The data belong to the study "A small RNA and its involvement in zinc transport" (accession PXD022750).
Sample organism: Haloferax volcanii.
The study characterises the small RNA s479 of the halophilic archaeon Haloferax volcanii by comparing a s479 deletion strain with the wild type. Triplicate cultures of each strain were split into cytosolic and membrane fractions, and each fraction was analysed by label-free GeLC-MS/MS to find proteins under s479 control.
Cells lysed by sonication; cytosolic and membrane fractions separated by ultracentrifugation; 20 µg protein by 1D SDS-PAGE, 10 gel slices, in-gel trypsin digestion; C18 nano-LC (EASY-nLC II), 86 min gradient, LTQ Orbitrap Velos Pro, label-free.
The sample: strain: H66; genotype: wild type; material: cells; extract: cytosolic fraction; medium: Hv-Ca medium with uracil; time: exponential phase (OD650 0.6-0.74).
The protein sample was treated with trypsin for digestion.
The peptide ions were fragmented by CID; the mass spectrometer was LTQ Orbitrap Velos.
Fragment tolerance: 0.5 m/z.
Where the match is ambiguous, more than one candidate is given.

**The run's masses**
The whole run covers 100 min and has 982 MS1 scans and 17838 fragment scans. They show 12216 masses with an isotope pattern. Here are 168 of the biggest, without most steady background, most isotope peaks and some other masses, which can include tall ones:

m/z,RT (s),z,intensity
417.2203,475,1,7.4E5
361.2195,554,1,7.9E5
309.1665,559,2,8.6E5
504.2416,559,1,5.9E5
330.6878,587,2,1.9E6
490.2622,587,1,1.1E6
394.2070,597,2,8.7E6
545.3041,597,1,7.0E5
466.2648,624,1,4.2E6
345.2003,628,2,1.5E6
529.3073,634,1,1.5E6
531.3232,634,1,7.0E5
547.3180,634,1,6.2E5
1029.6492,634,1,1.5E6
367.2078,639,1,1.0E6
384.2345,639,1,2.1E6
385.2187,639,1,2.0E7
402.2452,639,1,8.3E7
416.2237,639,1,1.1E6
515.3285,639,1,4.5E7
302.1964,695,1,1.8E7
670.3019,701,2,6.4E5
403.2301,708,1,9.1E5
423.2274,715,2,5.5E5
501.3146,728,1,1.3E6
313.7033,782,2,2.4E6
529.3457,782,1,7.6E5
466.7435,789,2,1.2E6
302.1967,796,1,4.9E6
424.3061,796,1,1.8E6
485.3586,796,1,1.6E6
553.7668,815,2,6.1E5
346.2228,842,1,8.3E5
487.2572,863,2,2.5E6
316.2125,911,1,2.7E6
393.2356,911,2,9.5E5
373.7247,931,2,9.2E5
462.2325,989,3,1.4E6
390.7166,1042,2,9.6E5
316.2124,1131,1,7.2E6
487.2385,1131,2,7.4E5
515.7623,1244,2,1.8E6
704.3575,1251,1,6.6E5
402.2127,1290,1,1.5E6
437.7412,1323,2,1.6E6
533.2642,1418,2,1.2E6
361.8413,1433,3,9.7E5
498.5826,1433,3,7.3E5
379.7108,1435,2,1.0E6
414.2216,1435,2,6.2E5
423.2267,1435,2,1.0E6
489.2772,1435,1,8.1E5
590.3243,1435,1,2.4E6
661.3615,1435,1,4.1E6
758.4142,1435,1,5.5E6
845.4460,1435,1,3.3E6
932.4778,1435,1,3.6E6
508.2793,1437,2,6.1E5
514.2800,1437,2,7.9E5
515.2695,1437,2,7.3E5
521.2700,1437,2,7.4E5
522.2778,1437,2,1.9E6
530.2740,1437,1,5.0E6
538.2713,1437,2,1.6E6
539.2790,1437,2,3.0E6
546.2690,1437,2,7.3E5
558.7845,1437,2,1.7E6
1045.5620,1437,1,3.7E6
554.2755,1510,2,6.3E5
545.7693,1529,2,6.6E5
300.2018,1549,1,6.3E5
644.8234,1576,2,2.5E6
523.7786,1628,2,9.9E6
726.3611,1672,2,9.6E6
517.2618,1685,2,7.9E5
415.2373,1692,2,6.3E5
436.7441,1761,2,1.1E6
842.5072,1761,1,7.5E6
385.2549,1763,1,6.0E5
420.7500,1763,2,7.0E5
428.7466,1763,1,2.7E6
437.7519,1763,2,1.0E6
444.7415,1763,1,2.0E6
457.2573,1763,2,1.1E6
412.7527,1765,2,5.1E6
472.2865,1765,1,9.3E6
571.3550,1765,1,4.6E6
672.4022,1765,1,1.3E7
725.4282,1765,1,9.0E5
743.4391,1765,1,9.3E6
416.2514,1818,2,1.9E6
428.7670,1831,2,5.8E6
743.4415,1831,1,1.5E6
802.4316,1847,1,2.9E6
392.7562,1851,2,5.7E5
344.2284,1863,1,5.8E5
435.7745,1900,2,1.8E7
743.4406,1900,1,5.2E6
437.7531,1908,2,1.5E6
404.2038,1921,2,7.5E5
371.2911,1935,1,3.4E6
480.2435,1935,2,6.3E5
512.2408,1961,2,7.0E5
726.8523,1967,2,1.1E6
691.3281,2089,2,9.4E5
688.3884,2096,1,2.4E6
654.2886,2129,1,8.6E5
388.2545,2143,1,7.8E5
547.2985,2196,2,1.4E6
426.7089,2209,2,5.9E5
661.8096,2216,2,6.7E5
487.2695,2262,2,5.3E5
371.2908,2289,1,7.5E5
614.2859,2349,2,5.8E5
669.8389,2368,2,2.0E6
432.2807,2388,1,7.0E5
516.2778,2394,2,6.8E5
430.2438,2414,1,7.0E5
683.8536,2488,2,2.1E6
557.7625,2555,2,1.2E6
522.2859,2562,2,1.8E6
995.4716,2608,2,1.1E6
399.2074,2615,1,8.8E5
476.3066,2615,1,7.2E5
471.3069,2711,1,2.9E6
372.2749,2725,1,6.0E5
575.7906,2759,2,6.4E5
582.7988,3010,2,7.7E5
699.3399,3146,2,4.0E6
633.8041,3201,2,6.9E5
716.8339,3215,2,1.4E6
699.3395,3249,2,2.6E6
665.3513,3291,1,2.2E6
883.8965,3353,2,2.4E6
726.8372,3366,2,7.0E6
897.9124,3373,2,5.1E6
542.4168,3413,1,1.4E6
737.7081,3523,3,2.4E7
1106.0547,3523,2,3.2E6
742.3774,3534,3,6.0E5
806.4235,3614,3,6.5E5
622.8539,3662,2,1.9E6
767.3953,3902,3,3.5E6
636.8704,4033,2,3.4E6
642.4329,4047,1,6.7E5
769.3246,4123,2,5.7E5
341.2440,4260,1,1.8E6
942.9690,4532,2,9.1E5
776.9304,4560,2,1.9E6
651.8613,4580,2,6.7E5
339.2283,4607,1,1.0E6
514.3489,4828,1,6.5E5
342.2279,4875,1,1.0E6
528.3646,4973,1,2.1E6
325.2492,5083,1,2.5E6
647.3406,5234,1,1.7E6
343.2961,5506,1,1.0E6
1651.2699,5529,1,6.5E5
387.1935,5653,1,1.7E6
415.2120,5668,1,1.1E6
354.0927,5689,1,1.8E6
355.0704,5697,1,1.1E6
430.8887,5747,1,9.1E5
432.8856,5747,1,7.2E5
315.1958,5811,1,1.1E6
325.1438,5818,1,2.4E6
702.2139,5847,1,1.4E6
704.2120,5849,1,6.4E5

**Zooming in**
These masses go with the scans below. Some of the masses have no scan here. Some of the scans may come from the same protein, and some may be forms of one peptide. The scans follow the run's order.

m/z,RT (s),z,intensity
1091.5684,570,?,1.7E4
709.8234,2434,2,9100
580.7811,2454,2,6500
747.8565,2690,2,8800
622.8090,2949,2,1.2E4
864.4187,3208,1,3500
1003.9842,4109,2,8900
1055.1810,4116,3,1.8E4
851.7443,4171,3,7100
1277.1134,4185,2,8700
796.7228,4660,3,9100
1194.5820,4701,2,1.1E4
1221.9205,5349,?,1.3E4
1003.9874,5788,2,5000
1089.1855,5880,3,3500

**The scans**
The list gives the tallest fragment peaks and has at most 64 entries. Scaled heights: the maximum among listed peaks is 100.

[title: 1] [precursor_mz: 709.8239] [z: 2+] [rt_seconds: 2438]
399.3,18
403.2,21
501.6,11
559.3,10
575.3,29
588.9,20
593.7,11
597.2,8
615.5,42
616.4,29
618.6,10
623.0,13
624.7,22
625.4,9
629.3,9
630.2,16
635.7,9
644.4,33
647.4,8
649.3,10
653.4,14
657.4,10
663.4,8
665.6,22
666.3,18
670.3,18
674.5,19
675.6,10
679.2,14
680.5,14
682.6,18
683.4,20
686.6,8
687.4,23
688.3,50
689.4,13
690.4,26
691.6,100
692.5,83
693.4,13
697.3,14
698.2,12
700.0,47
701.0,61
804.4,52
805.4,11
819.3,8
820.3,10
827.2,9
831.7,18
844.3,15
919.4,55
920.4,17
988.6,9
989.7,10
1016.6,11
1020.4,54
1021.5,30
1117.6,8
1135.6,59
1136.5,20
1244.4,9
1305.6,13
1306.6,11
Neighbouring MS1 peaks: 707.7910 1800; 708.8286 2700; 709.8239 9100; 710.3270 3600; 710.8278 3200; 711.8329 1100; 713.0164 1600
What each peak is:
403.2  y3
575.3  y5
690.4  y6
804.4  y7
919.4  y8
1020.4  y9
1135.6  y10
1305.6  y12
653.4  y12^2
399.3  b4
1016.6  b10
701.0  p-H2O^2
805.4  y7 iso1
920.4  y8 iso1
1021.5  y9 iso1
1136.5  y10 iso1
1306.6  y12 iso1
Rank 1: IGLDTDNDGDIDR (confidence 99%)

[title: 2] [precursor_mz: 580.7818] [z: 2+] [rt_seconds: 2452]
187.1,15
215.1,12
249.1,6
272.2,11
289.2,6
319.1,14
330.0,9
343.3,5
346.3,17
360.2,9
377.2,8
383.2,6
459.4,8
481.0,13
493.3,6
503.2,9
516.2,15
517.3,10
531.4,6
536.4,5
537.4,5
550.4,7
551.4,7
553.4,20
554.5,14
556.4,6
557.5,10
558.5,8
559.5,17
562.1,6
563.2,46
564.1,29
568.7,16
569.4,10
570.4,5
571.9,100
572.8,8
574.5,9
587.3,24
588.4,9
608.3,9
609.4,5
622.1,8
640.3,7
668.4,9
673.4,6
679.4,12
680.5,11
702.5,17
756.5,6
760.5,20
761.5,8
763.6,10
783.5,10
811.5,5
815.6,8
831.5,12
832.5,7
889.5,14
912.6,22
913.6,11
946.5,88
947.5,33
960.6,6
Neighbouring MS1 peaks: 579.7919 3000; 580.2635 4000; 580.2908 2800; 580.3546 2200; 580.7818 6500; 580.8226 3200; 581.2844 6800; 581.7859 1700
What each peak is:
272.2  y2
343.3  y3
553.4  y5
668.4  y6
783.5  y7
912.6  y8
249.1  b2
493.3  b4
608.3  b5
889.5  b8
536.4  y5-NH3
360.2  b3-H2O
571.9  p-H2O^2
913.6  y8 iso1
Rank 1: FTEDDPLAPR (confidence 99%)

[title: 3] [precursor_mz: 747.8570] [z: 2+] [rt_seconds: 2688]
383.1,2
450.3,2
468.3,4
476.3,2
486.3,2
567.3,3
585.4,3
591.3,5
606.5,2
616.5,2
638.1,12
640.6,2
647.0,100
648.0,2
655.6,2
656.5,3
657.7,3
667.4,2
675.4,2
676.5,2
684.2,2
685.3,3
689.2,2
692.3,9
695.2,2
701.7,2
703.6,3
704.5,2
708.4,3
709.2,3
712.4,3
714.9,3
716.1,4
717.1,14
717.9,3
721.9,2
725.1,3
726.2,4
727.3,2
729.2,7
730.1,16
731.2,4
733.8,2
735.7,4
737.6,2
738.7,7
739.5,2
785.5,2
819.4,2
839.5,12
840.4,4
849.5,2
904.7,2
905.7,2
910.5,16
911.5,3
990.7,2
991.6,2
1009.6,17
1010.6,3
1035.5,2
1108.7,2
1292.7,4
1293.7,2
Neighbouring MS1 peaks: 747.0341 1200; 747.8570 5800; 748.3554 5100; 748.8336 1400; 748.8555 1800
What each peak is:
476.3  y4
591.3  y5
692.3  y6
839.5  y7
910.5  y8
1009.6  y9
647.0  y12^2
585.4  b6
656.5  b7
638.1  y12-H2O^2
468.3  b5-H2O
840.4  y7 iso1
911.5  y8 iso1
1010.6  y9 iso1
Rank 1: TTPSVVAFTDDGER (confidence 99%)

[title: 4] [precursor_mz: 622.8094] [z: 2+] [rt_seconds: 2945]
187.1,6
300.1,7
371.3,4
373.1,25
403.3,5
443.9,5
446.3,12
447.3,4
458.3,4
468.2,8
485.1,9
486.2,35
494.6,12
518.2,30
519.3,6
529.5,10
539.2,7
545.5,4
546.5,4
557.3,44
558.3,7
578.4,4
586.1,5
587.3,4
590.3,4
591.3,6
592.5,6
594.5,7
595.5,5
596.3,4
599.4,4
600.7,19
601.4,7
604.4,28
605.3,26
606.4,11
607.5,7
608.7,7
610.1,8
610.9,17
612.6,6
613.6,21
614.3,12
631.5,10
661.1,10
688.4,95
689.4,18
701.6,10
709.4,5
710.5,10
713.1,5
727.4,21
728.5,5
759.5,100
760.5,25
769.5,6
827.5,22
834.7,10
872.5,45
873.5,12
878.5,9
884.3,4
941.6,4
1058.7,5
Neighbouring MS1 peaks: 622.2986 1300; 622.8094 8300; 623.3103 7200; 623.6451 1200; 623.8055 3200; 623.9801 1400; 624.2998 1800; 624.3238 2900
What each peak is:
403.3  y3
518.2  y4
631.5  y5
688.4  y6
759.5  y7
872.5  y8
1058.7  y10
187.1  b2
373.1  b4
486.2  b5
557.3  b6
727.4  b8
941.6  b10
468.2  b5-H2O
539.2  b6-H2O
709.4  b8-H2O
458.3  a5
519.3  y4 iso1
558.3  b6 iso1
689.4  y6 iso1
728.5  b8 iso1
760.5  y7 iso1
873.5  y8 iso1
Rank 1: DAGEIAGLDVER (confidence 99%)

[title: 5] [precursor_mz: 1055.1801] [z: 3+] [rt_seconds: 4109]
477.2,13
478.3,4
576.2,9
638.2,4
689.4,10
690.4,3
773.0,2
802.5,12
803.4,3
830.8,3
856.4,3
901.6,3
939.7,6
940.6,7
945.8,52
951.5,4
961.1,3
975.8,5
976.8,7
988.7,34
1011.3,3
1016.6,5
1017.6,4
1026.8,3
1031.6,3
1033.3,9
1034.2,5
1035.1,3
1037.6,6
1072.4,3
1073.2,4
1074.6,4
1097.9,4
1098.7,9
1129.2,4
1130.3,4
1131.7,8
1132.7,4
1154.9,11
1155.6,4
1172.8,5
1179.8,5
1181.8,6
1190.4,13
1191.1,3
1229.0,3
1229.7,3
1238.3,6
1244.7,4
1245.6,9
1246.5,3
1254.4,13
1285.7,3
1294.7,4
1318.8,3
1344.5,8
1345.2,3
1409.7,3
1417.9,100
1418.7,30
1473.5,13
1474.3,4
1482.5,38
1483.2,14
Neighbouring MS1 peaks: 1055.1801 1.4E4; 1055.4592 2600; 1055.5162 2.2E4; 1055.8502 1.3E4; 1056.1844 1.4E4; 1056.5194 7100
What each peak is:
477.2  y5
576.2  y6
689.4  y7
802.5  y8
901.6  y9
1016.6  y10
1131.7  y11
1244.7  y12
773.0  y15^2
940.6  y18^2
1033.3  y20^2
1097.9  y21^2
1154.9  y22^2
1190.4  y23^2
1254.4  y24^2
1318.8  y25^2
1417.9  y27^2
945.8  y27^3
1482.5  y28^2
988.7  y28^3
856.4  b8
1074.6  b20^2
1238.3  b23^2
1294.7  b24^2
1344.5  b25^2
1473.5  y28-H2O^2
478.3  y5 iso1
690.4  y7 iso1
803.4  y8 iso1
1017.6  y10 iso1
1132.7  y11 iso1
Rank 1: TVEPTEQALEDAGYDKGDIDDVILVGGSTR (confidence 99%)

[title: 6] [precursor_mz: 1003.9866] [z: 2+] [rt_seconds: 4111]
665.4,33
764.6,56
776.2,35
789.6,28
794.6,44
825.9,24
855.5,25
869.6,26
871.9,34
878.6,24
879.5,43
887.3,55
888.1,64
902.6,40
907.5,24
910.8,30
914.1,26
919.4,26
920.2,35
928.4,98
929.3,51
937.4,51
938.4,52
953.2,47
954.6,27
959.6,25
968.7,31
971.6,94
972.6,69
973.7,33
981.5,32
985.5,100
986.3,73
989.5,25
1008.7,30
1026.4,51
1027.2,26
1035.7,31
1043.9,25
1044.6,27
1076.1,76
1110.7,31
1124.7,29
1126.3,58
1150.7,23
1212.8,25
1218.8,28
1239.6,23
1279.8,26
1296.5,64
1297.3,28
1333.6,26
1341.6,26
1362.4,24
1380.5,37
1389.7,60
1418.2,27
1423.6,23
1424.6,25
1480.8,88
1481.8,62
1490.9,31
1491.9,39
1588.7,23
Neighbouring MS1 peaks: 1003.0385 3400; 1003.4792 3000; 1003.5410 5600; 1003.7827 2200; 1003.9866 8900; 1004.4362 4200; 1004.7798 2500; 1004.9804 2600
What each peak is:
665.4  y5
794.6  y6
907.5  y7
1035.7  y8
1150.7  y9
1279.8  y10
1423.6  y12
1480.8  y13
825.9  y15^2
971.6  b10
1212.8  b12
1341.6  b13
972.6  b10 iso1
1424.6  y12 iso1
1481.8  y13 iso1
Rank 1: ILEAVGGSEDQIEFVEDR selected as M+1 (confidence 99%)

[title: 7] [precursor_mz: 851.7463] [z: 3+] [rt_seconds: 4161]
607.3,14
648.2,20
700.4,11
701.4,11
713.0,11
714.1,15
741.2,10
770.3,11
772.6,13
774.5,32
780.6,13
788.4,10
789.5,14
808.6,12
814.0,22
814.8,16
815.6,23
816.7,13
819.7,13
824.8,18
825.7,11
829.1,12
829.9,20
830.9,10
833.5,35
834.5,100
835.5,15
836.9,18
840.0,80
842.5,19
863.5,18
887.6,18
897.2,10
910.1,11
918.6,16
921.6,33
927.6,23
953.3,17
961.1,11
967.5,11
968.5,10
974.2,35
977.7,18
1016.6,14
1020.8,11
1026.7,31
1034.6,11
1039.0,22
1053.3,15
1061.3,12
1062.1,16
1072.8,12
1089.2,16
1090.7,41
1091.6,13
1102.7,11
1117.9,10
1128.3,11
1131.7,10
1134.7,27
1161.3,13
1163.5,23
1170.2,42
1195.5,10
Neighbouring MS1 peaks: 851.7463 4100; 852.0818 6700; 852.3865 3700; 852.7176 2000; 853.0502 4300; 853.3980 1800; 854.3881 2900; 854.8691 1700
What each peak is:
607.3  y5
834.5  y7
921.6  y8
1034.6  y9
927.6  y17^2
700.4  b7
863.5  b8
1090.7  b10
974.2  b19^2
1089.2  b21^2
835.5  y7 iso1
1091.6  b10 iso1
Rank 1: EGDIGEVYNIGSGVELSNLETTEK (confidence 90%)

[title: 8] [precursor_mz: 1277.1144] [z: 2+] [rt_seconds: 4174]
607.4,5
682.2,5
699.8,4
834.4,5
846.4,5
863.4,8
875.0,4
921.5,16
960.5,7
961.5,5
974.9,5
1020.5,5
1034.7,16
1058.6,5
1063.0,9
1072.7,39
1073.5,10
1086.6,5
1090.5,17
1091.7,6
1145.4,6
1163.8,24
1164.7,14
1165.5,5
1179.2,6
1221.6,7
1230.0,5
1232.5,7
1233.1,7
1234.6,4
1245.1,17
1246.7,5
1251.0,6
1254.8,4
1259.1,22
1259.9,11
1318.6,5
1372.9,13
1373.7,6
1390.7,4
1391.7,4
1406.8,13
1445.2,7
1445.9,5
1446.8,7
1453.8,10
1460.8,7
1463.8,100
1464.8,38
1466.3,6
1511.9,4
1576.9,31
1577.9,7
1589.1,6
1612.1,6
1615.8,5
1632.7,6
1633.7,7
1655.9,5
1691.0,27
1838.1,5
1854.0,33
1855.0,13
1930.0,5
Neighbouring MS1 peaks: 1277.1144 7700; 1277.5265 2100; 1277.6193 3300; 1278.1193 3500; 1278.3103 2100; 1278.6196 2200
Same neutral mass as scan 7, at another charge and at about the same time. Recurring here: that scan's b8, b10, y5, y7, y8 and y9.
What each peak is:
607.4  y5
834.4  y7
921.5  y8
1034.7  y9
1163.8  y10
1406.8  y13
1463.8  y14
1576.9  y15
1691.0  y16
1854.0  y17
863.4  b8
1090.5  b10
1234.6  b12
1390.7  b14
1632.7  b16
1446.8  y14-NH3
960.5  b9-NH3
1072.7  b10-H2O
1615.8  b16-NH3
1930.0  b19-NH3
961.5  b9-NH3 iso1
1164.7  y10 iso1
1391.7  b14 iso1
1464.8  y14 iso1
1577.9  y15 iso1
1633.7  b16 iso1
1855.0  y17 iso1
Rank 1: EGDIGEVYNIGSGVELSNLETTEK (confidence 90%)

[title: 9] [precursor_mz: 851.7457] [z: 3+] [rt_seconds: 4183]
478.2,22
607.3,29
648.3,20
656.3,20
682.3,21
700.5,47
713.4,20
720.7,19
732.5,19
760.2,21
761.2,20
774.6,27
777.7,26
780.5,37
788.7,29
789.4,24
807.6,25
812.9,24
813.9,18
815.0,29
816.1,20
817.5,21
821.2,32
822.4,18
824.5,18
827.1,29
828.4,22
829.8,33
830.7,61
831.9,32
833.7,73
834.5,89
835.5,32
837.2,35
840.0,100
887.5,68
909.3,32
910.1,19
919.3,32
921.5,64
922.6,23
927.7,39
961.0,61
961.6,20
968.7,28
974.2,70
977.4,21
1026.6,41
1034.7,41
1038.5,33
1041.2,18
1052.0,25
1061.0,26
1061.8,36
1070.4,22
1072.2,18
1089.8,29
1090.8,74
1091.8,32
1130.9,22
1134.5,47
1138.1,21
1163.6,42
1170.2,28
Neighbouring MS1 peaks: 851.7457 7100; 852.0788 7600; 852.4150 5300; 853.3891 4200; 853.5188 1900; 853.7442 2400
Same neutral mass as scan 8, in a different charge state and at about the same time. Shared peaks include that scan's b10, y5, y7, y8, y9 and y10.
What each peak is:
478.2  y4
607.3  y5
720.7  y6
834.5  y7
921.5  y8
1034.7  y9
1163.6  y10
732.5  y14^2
927.7  y17^2
1070.4  y20^2
700.5  b7
1090.8  b10
974.2  b19^2
1038.5  b20^2
682.3  b7-H2O
977.4  b9 or y18^2
835.5  y7 iso1
922.6  y8 iso1
1091.8  b10 iso1
Rank 1: EGDIGEVYNIGSGVELSNLETTEK (confidence 99%)

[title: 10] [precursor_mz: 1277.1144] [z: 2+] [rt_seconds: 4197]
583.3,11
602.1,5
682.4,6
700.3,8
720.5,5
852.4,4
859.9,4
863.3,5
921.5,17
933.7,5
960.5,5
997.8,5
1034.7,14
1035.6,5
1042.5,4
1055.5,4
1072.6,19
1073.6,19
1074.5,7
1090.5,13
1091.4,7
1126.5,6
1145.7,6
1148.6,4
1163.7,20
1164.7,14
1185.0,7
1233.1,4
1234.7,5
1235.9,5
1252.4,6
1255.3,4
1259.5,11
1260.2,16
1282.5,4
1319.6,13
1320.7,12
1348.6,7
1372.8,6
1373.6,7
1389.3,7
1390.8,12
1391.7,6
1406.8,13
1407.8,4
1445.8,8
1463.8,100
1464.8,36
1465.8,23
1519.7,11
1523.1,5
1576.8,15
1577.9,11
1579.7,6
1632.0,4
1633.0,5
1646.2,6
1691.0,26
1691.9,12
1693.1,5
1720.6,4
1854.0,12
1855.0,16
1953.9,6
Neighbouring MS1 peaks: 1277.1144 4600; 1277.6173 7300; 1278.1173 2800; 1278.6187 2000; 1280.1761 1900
Same precursor as scan 8 and at about the same time. The peaks in common include that scan's y8, y9, y10, y13, y14, y15, y16 and y17.
What each peak is:
720.5  y6
921.5  y8
1034.7  y9
1163.7  y10
1319.6  y12
1406.8  y13
1463.8  y14
1576.8  y15
1691.0  y16
1854.0  y17
700.3  b7
1090.5  b10
1234.7  b12
1390.8  b14
1519.7  b15
1633.0  b16
1145.7  y10-H2O
1445.8  y14-H2O
583.3  b6-H2O
682.4  b7-H2O
960.5  b9-NH3
1072.6  b10-H2O
1372.8  b14-H2O
1373.6  b14-NH3
1035.6  y9 iso1
1091.4  b10 iso1
1164.7  y10 iso1
1320.7  y12 iso1
1391.7  b14 iso1
1407.8  y13 iso1
1464.8  y14 iso1
1577.9  y15 iso1
1691.9  y16 iso1
1855.0  y17 iso1
Rank 1: EGDIGEVYNIGSGVELSNLETTEK (confidence 90%)

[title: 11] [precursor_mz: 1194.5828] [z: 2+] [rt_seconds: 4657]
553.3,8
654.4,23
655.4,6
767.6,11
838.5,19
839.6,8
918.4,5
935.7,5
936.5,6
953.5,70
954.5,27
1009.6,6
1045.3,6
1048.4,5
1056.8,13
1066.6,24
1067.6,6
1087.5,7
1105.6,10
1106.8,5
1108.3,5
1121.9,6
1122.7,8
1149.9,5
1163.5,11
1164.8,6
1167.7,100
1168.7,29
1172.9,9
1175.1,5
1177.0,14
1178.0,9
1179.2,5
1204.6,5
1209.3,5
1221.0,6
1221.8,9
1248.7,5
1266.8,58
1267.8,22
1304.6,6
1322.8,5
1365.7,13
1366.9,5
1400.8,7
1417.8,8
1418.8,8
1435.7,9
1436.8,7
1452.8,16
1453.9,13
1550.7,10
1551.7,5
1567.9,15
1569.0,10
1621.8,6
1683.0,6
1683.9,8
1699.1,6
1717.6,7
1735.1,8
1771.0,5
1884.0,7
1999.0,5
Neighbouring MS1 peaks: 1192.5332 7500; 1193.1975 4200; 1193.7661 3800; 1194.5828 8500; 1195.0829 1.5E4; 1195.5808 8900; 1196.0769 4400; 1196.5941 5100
What each peak is:
553.3  y5
654.4  y6
767.6  y7
838.5  y8
953.5  y9
1066.6  y10
1167.7  y11
1266.8  y12
1365.7  y13
1452.8  y14
1567.9  y15
1683.0  y16
1884.0  y18
1056.8  y20^2
1122.7  b10
1221.8  b11
1322.8  b12
1435.7  b13
1550.7  b14
1621.8  b15
1735.1  b16
1248.7  y12-H2O
918.4  b8-H2O
1105.6  b10-NH3
1204.6  b11-NH3
1304.6  b12-H2O
1417.8  b13-H2O
1418.8  b13-NH3
655.4  y6 iso1
839.6  y8 iso1
954.5  y9 iso1
1067.6  y10 iso1
1168.7  y11 iso1
1267.8  y12 iso1
1436.8  b13 iso1
1453.9  y14 iso1
1551.7  b14 iso1
1569.0  y15 iso1
Rank 1: YLLDNSDDSVVTLDALTYAGSR (confidence 99%)

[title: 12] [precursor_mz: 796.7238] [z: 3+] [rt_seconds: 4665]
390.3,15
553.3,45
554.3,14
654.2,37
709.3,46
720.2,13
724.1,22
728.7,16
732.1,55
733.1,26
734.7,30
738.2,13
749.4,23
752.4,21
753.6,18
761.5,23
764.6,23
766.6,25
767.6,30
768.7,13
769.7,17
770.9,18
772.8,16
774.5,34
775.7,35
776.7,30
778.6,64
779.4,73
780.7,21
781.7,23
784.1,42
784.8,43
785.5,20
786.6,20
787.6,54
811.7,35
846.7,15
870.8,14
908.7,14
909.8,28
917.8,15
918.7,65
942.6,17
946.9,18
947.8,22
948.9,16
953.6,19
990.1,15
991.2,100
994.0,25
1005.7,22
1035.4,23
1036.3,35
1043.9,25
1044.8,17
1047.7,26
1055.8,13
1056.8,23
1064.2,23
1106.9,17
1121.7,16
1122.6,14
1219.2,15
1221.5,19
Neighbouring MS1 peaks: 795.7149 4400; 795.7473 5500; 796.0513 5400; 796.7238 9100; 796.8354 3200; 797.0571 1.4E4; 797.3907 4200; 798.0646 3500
Same neutral mass as scan 11, in a different charge state and at about the same time. Shared peaks include scan 11's b11, y5, y6, y7, y9 and y20^2.
What each peak is:
553.3  y5
654.2  y6
767.6  y7
953.6  y9
784.8  y15^2
942.6  y18^2
1056.8  y20^2
1221.5  b11
811.7  b15^2
918.7  b17^2
1064.2  b20^2
749.4  y7-H2O
709.3  b13-H2O^2
390.3  y4 or b3
775.7  b14^2 or y15-H2O^2
991.2  b18-H2O^2 or y19-H2O^2
554.3  y5 iso1
768.7  y7 iso1
Rank 1: YLLDNSDDSVVTLDALTYAGSR (confidence 90%)

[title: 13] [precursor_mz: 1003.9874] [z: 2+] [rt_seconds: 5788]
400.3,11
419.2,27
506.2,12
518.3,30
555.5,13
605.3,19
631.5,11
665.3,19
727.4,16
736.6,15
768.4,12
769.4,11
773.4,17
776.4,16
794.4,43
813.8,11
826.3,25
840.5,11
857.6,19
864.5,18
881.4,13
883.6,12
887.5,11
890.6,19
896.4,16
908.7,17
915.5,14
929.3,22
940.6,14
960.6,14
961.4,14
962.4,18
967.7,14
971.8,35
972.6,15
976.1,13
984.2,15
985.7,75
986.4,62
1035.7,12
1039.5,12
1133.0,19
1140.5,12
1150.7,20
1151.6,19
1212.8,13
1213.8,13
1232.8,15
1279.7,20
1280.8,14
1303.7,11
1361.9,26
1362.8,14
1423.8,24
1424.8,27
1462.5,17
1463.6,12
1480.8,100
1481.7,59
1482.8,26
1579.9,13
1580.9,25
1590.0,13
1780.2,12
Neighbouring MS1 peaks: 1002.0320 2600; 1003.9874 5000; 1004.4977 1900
What each peak is:
419.2  y3
518.3  y4
665.3  y5
794.4  y6
1035.7  y8
1150.7  y9
1279.7  y10
1423.8  y12
1480.8  y13
1579.9  y14
826.3  y15^2
1780.2  y16
727.4  b8
971.8  b10
1212.8  b12
776.4  y6-H2O
555.5  a6
890.6  y16^2 or y7-NH3
1280.8  y10 iso1
1424.8  y12 iso1
1481.7  y13 iso1
Rank 1: ILEAVGGSEDQIEFVEDR selected as M+1 (confidence 99%)

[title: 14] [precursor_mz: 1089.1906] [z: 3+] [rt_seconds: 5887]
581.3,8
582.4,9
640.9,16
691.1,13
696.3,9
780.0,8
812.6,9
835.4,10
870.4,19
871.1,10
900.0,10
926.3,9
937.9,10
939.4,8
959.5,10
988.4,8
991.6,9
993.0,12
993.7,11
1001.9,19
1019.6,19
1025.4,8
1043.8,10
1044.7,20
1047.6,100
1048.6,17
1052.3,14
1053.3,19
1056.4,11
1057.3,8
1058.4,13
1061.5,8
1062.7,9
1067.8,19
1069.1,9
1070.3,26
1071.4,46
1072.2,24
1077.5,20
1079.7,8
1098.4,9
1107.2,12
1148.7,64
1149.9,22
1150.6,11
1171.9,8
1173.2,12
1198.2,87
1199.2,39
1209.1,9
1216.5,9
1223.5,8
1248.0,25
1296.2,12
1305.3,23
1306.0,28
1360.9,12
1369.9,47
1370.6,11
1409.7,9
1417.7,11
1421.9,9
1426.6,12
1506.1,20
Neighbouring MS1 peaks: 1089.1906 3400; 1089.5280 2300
What each peak is:
581.3  y5
696.3  y6
926.3  y16^2
1047.6  y19^2
1098.4  y20^2
1148.7  y21^2
1198.2  y22^2
1248.0  y23^2
1305.3  y24^2
1369.9  y25^2
1426.6  y26^2
870.4  b9
1061.5  y9-H2O
Rank 1: ALAGTLEDVVTTGADDAEITLEFVHDGGEYR selected as M+1 (confidence 90%)

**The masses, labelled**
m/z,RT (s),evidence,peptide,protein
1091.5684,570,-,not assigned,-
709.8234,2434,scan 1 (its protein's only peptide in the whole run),IGLDTDNDGDIDR,Right-handed parallel beta-helix repeat-containing protein (A0A8T5CPA5) (rests on one peptide)
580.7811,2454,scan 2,FTEDDPLAPR,agl12
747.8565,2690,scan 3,TTPSVVAFTDDGER,dnaK
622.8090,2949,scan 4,DAGEIAGLDVER,dnaK
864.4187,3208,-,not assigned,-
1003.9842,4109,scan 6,ILEAVGGSEDQIEFVEDR selected as M+1,agl12
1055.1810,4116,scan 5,TVEPTEQALEDAGYDKGDIDDVILVGGSTR,dnaK
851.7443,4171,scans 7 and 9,EGDIGEVYNIGSGVELSNLETTEK,agl12
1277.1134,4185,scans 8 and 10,EGDIGEVYNIGSGVELSNLETTEK,agl12
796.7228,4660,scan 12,YLLDNSDDSVVTLDALTYAGSR,agl12
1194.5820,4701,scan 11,YLLDNSDDSVVTLDALTYAGSR,agl12
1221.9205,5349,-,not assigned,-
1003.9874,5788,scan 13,ILEAVGGSEDQIEFVEDR selected as M+1,agl12
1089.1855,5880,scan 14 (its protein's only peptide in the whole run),ALAGTLEDVVTTGADDAEITLEFVHDGGEYR selected as M+1,rad50 (rests on one peptide)

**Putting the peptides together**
- Scans 2, 6, 7, 8, 9, 10, 11, 12 and 13: 4 peptides of Low-salt glycan biosynthesis protein Agl12 (agl12, D4GU72). These scans cover residues 19-40, 134-143 and 228-269 of its 310 residues.
- Scans 3, 4 and 5: 3 peptides of Chaperone protein DnaK (dnaK, Q2A7J1). These scans cover residues 37-50, 135-146 and 290-319 of its 625 residues.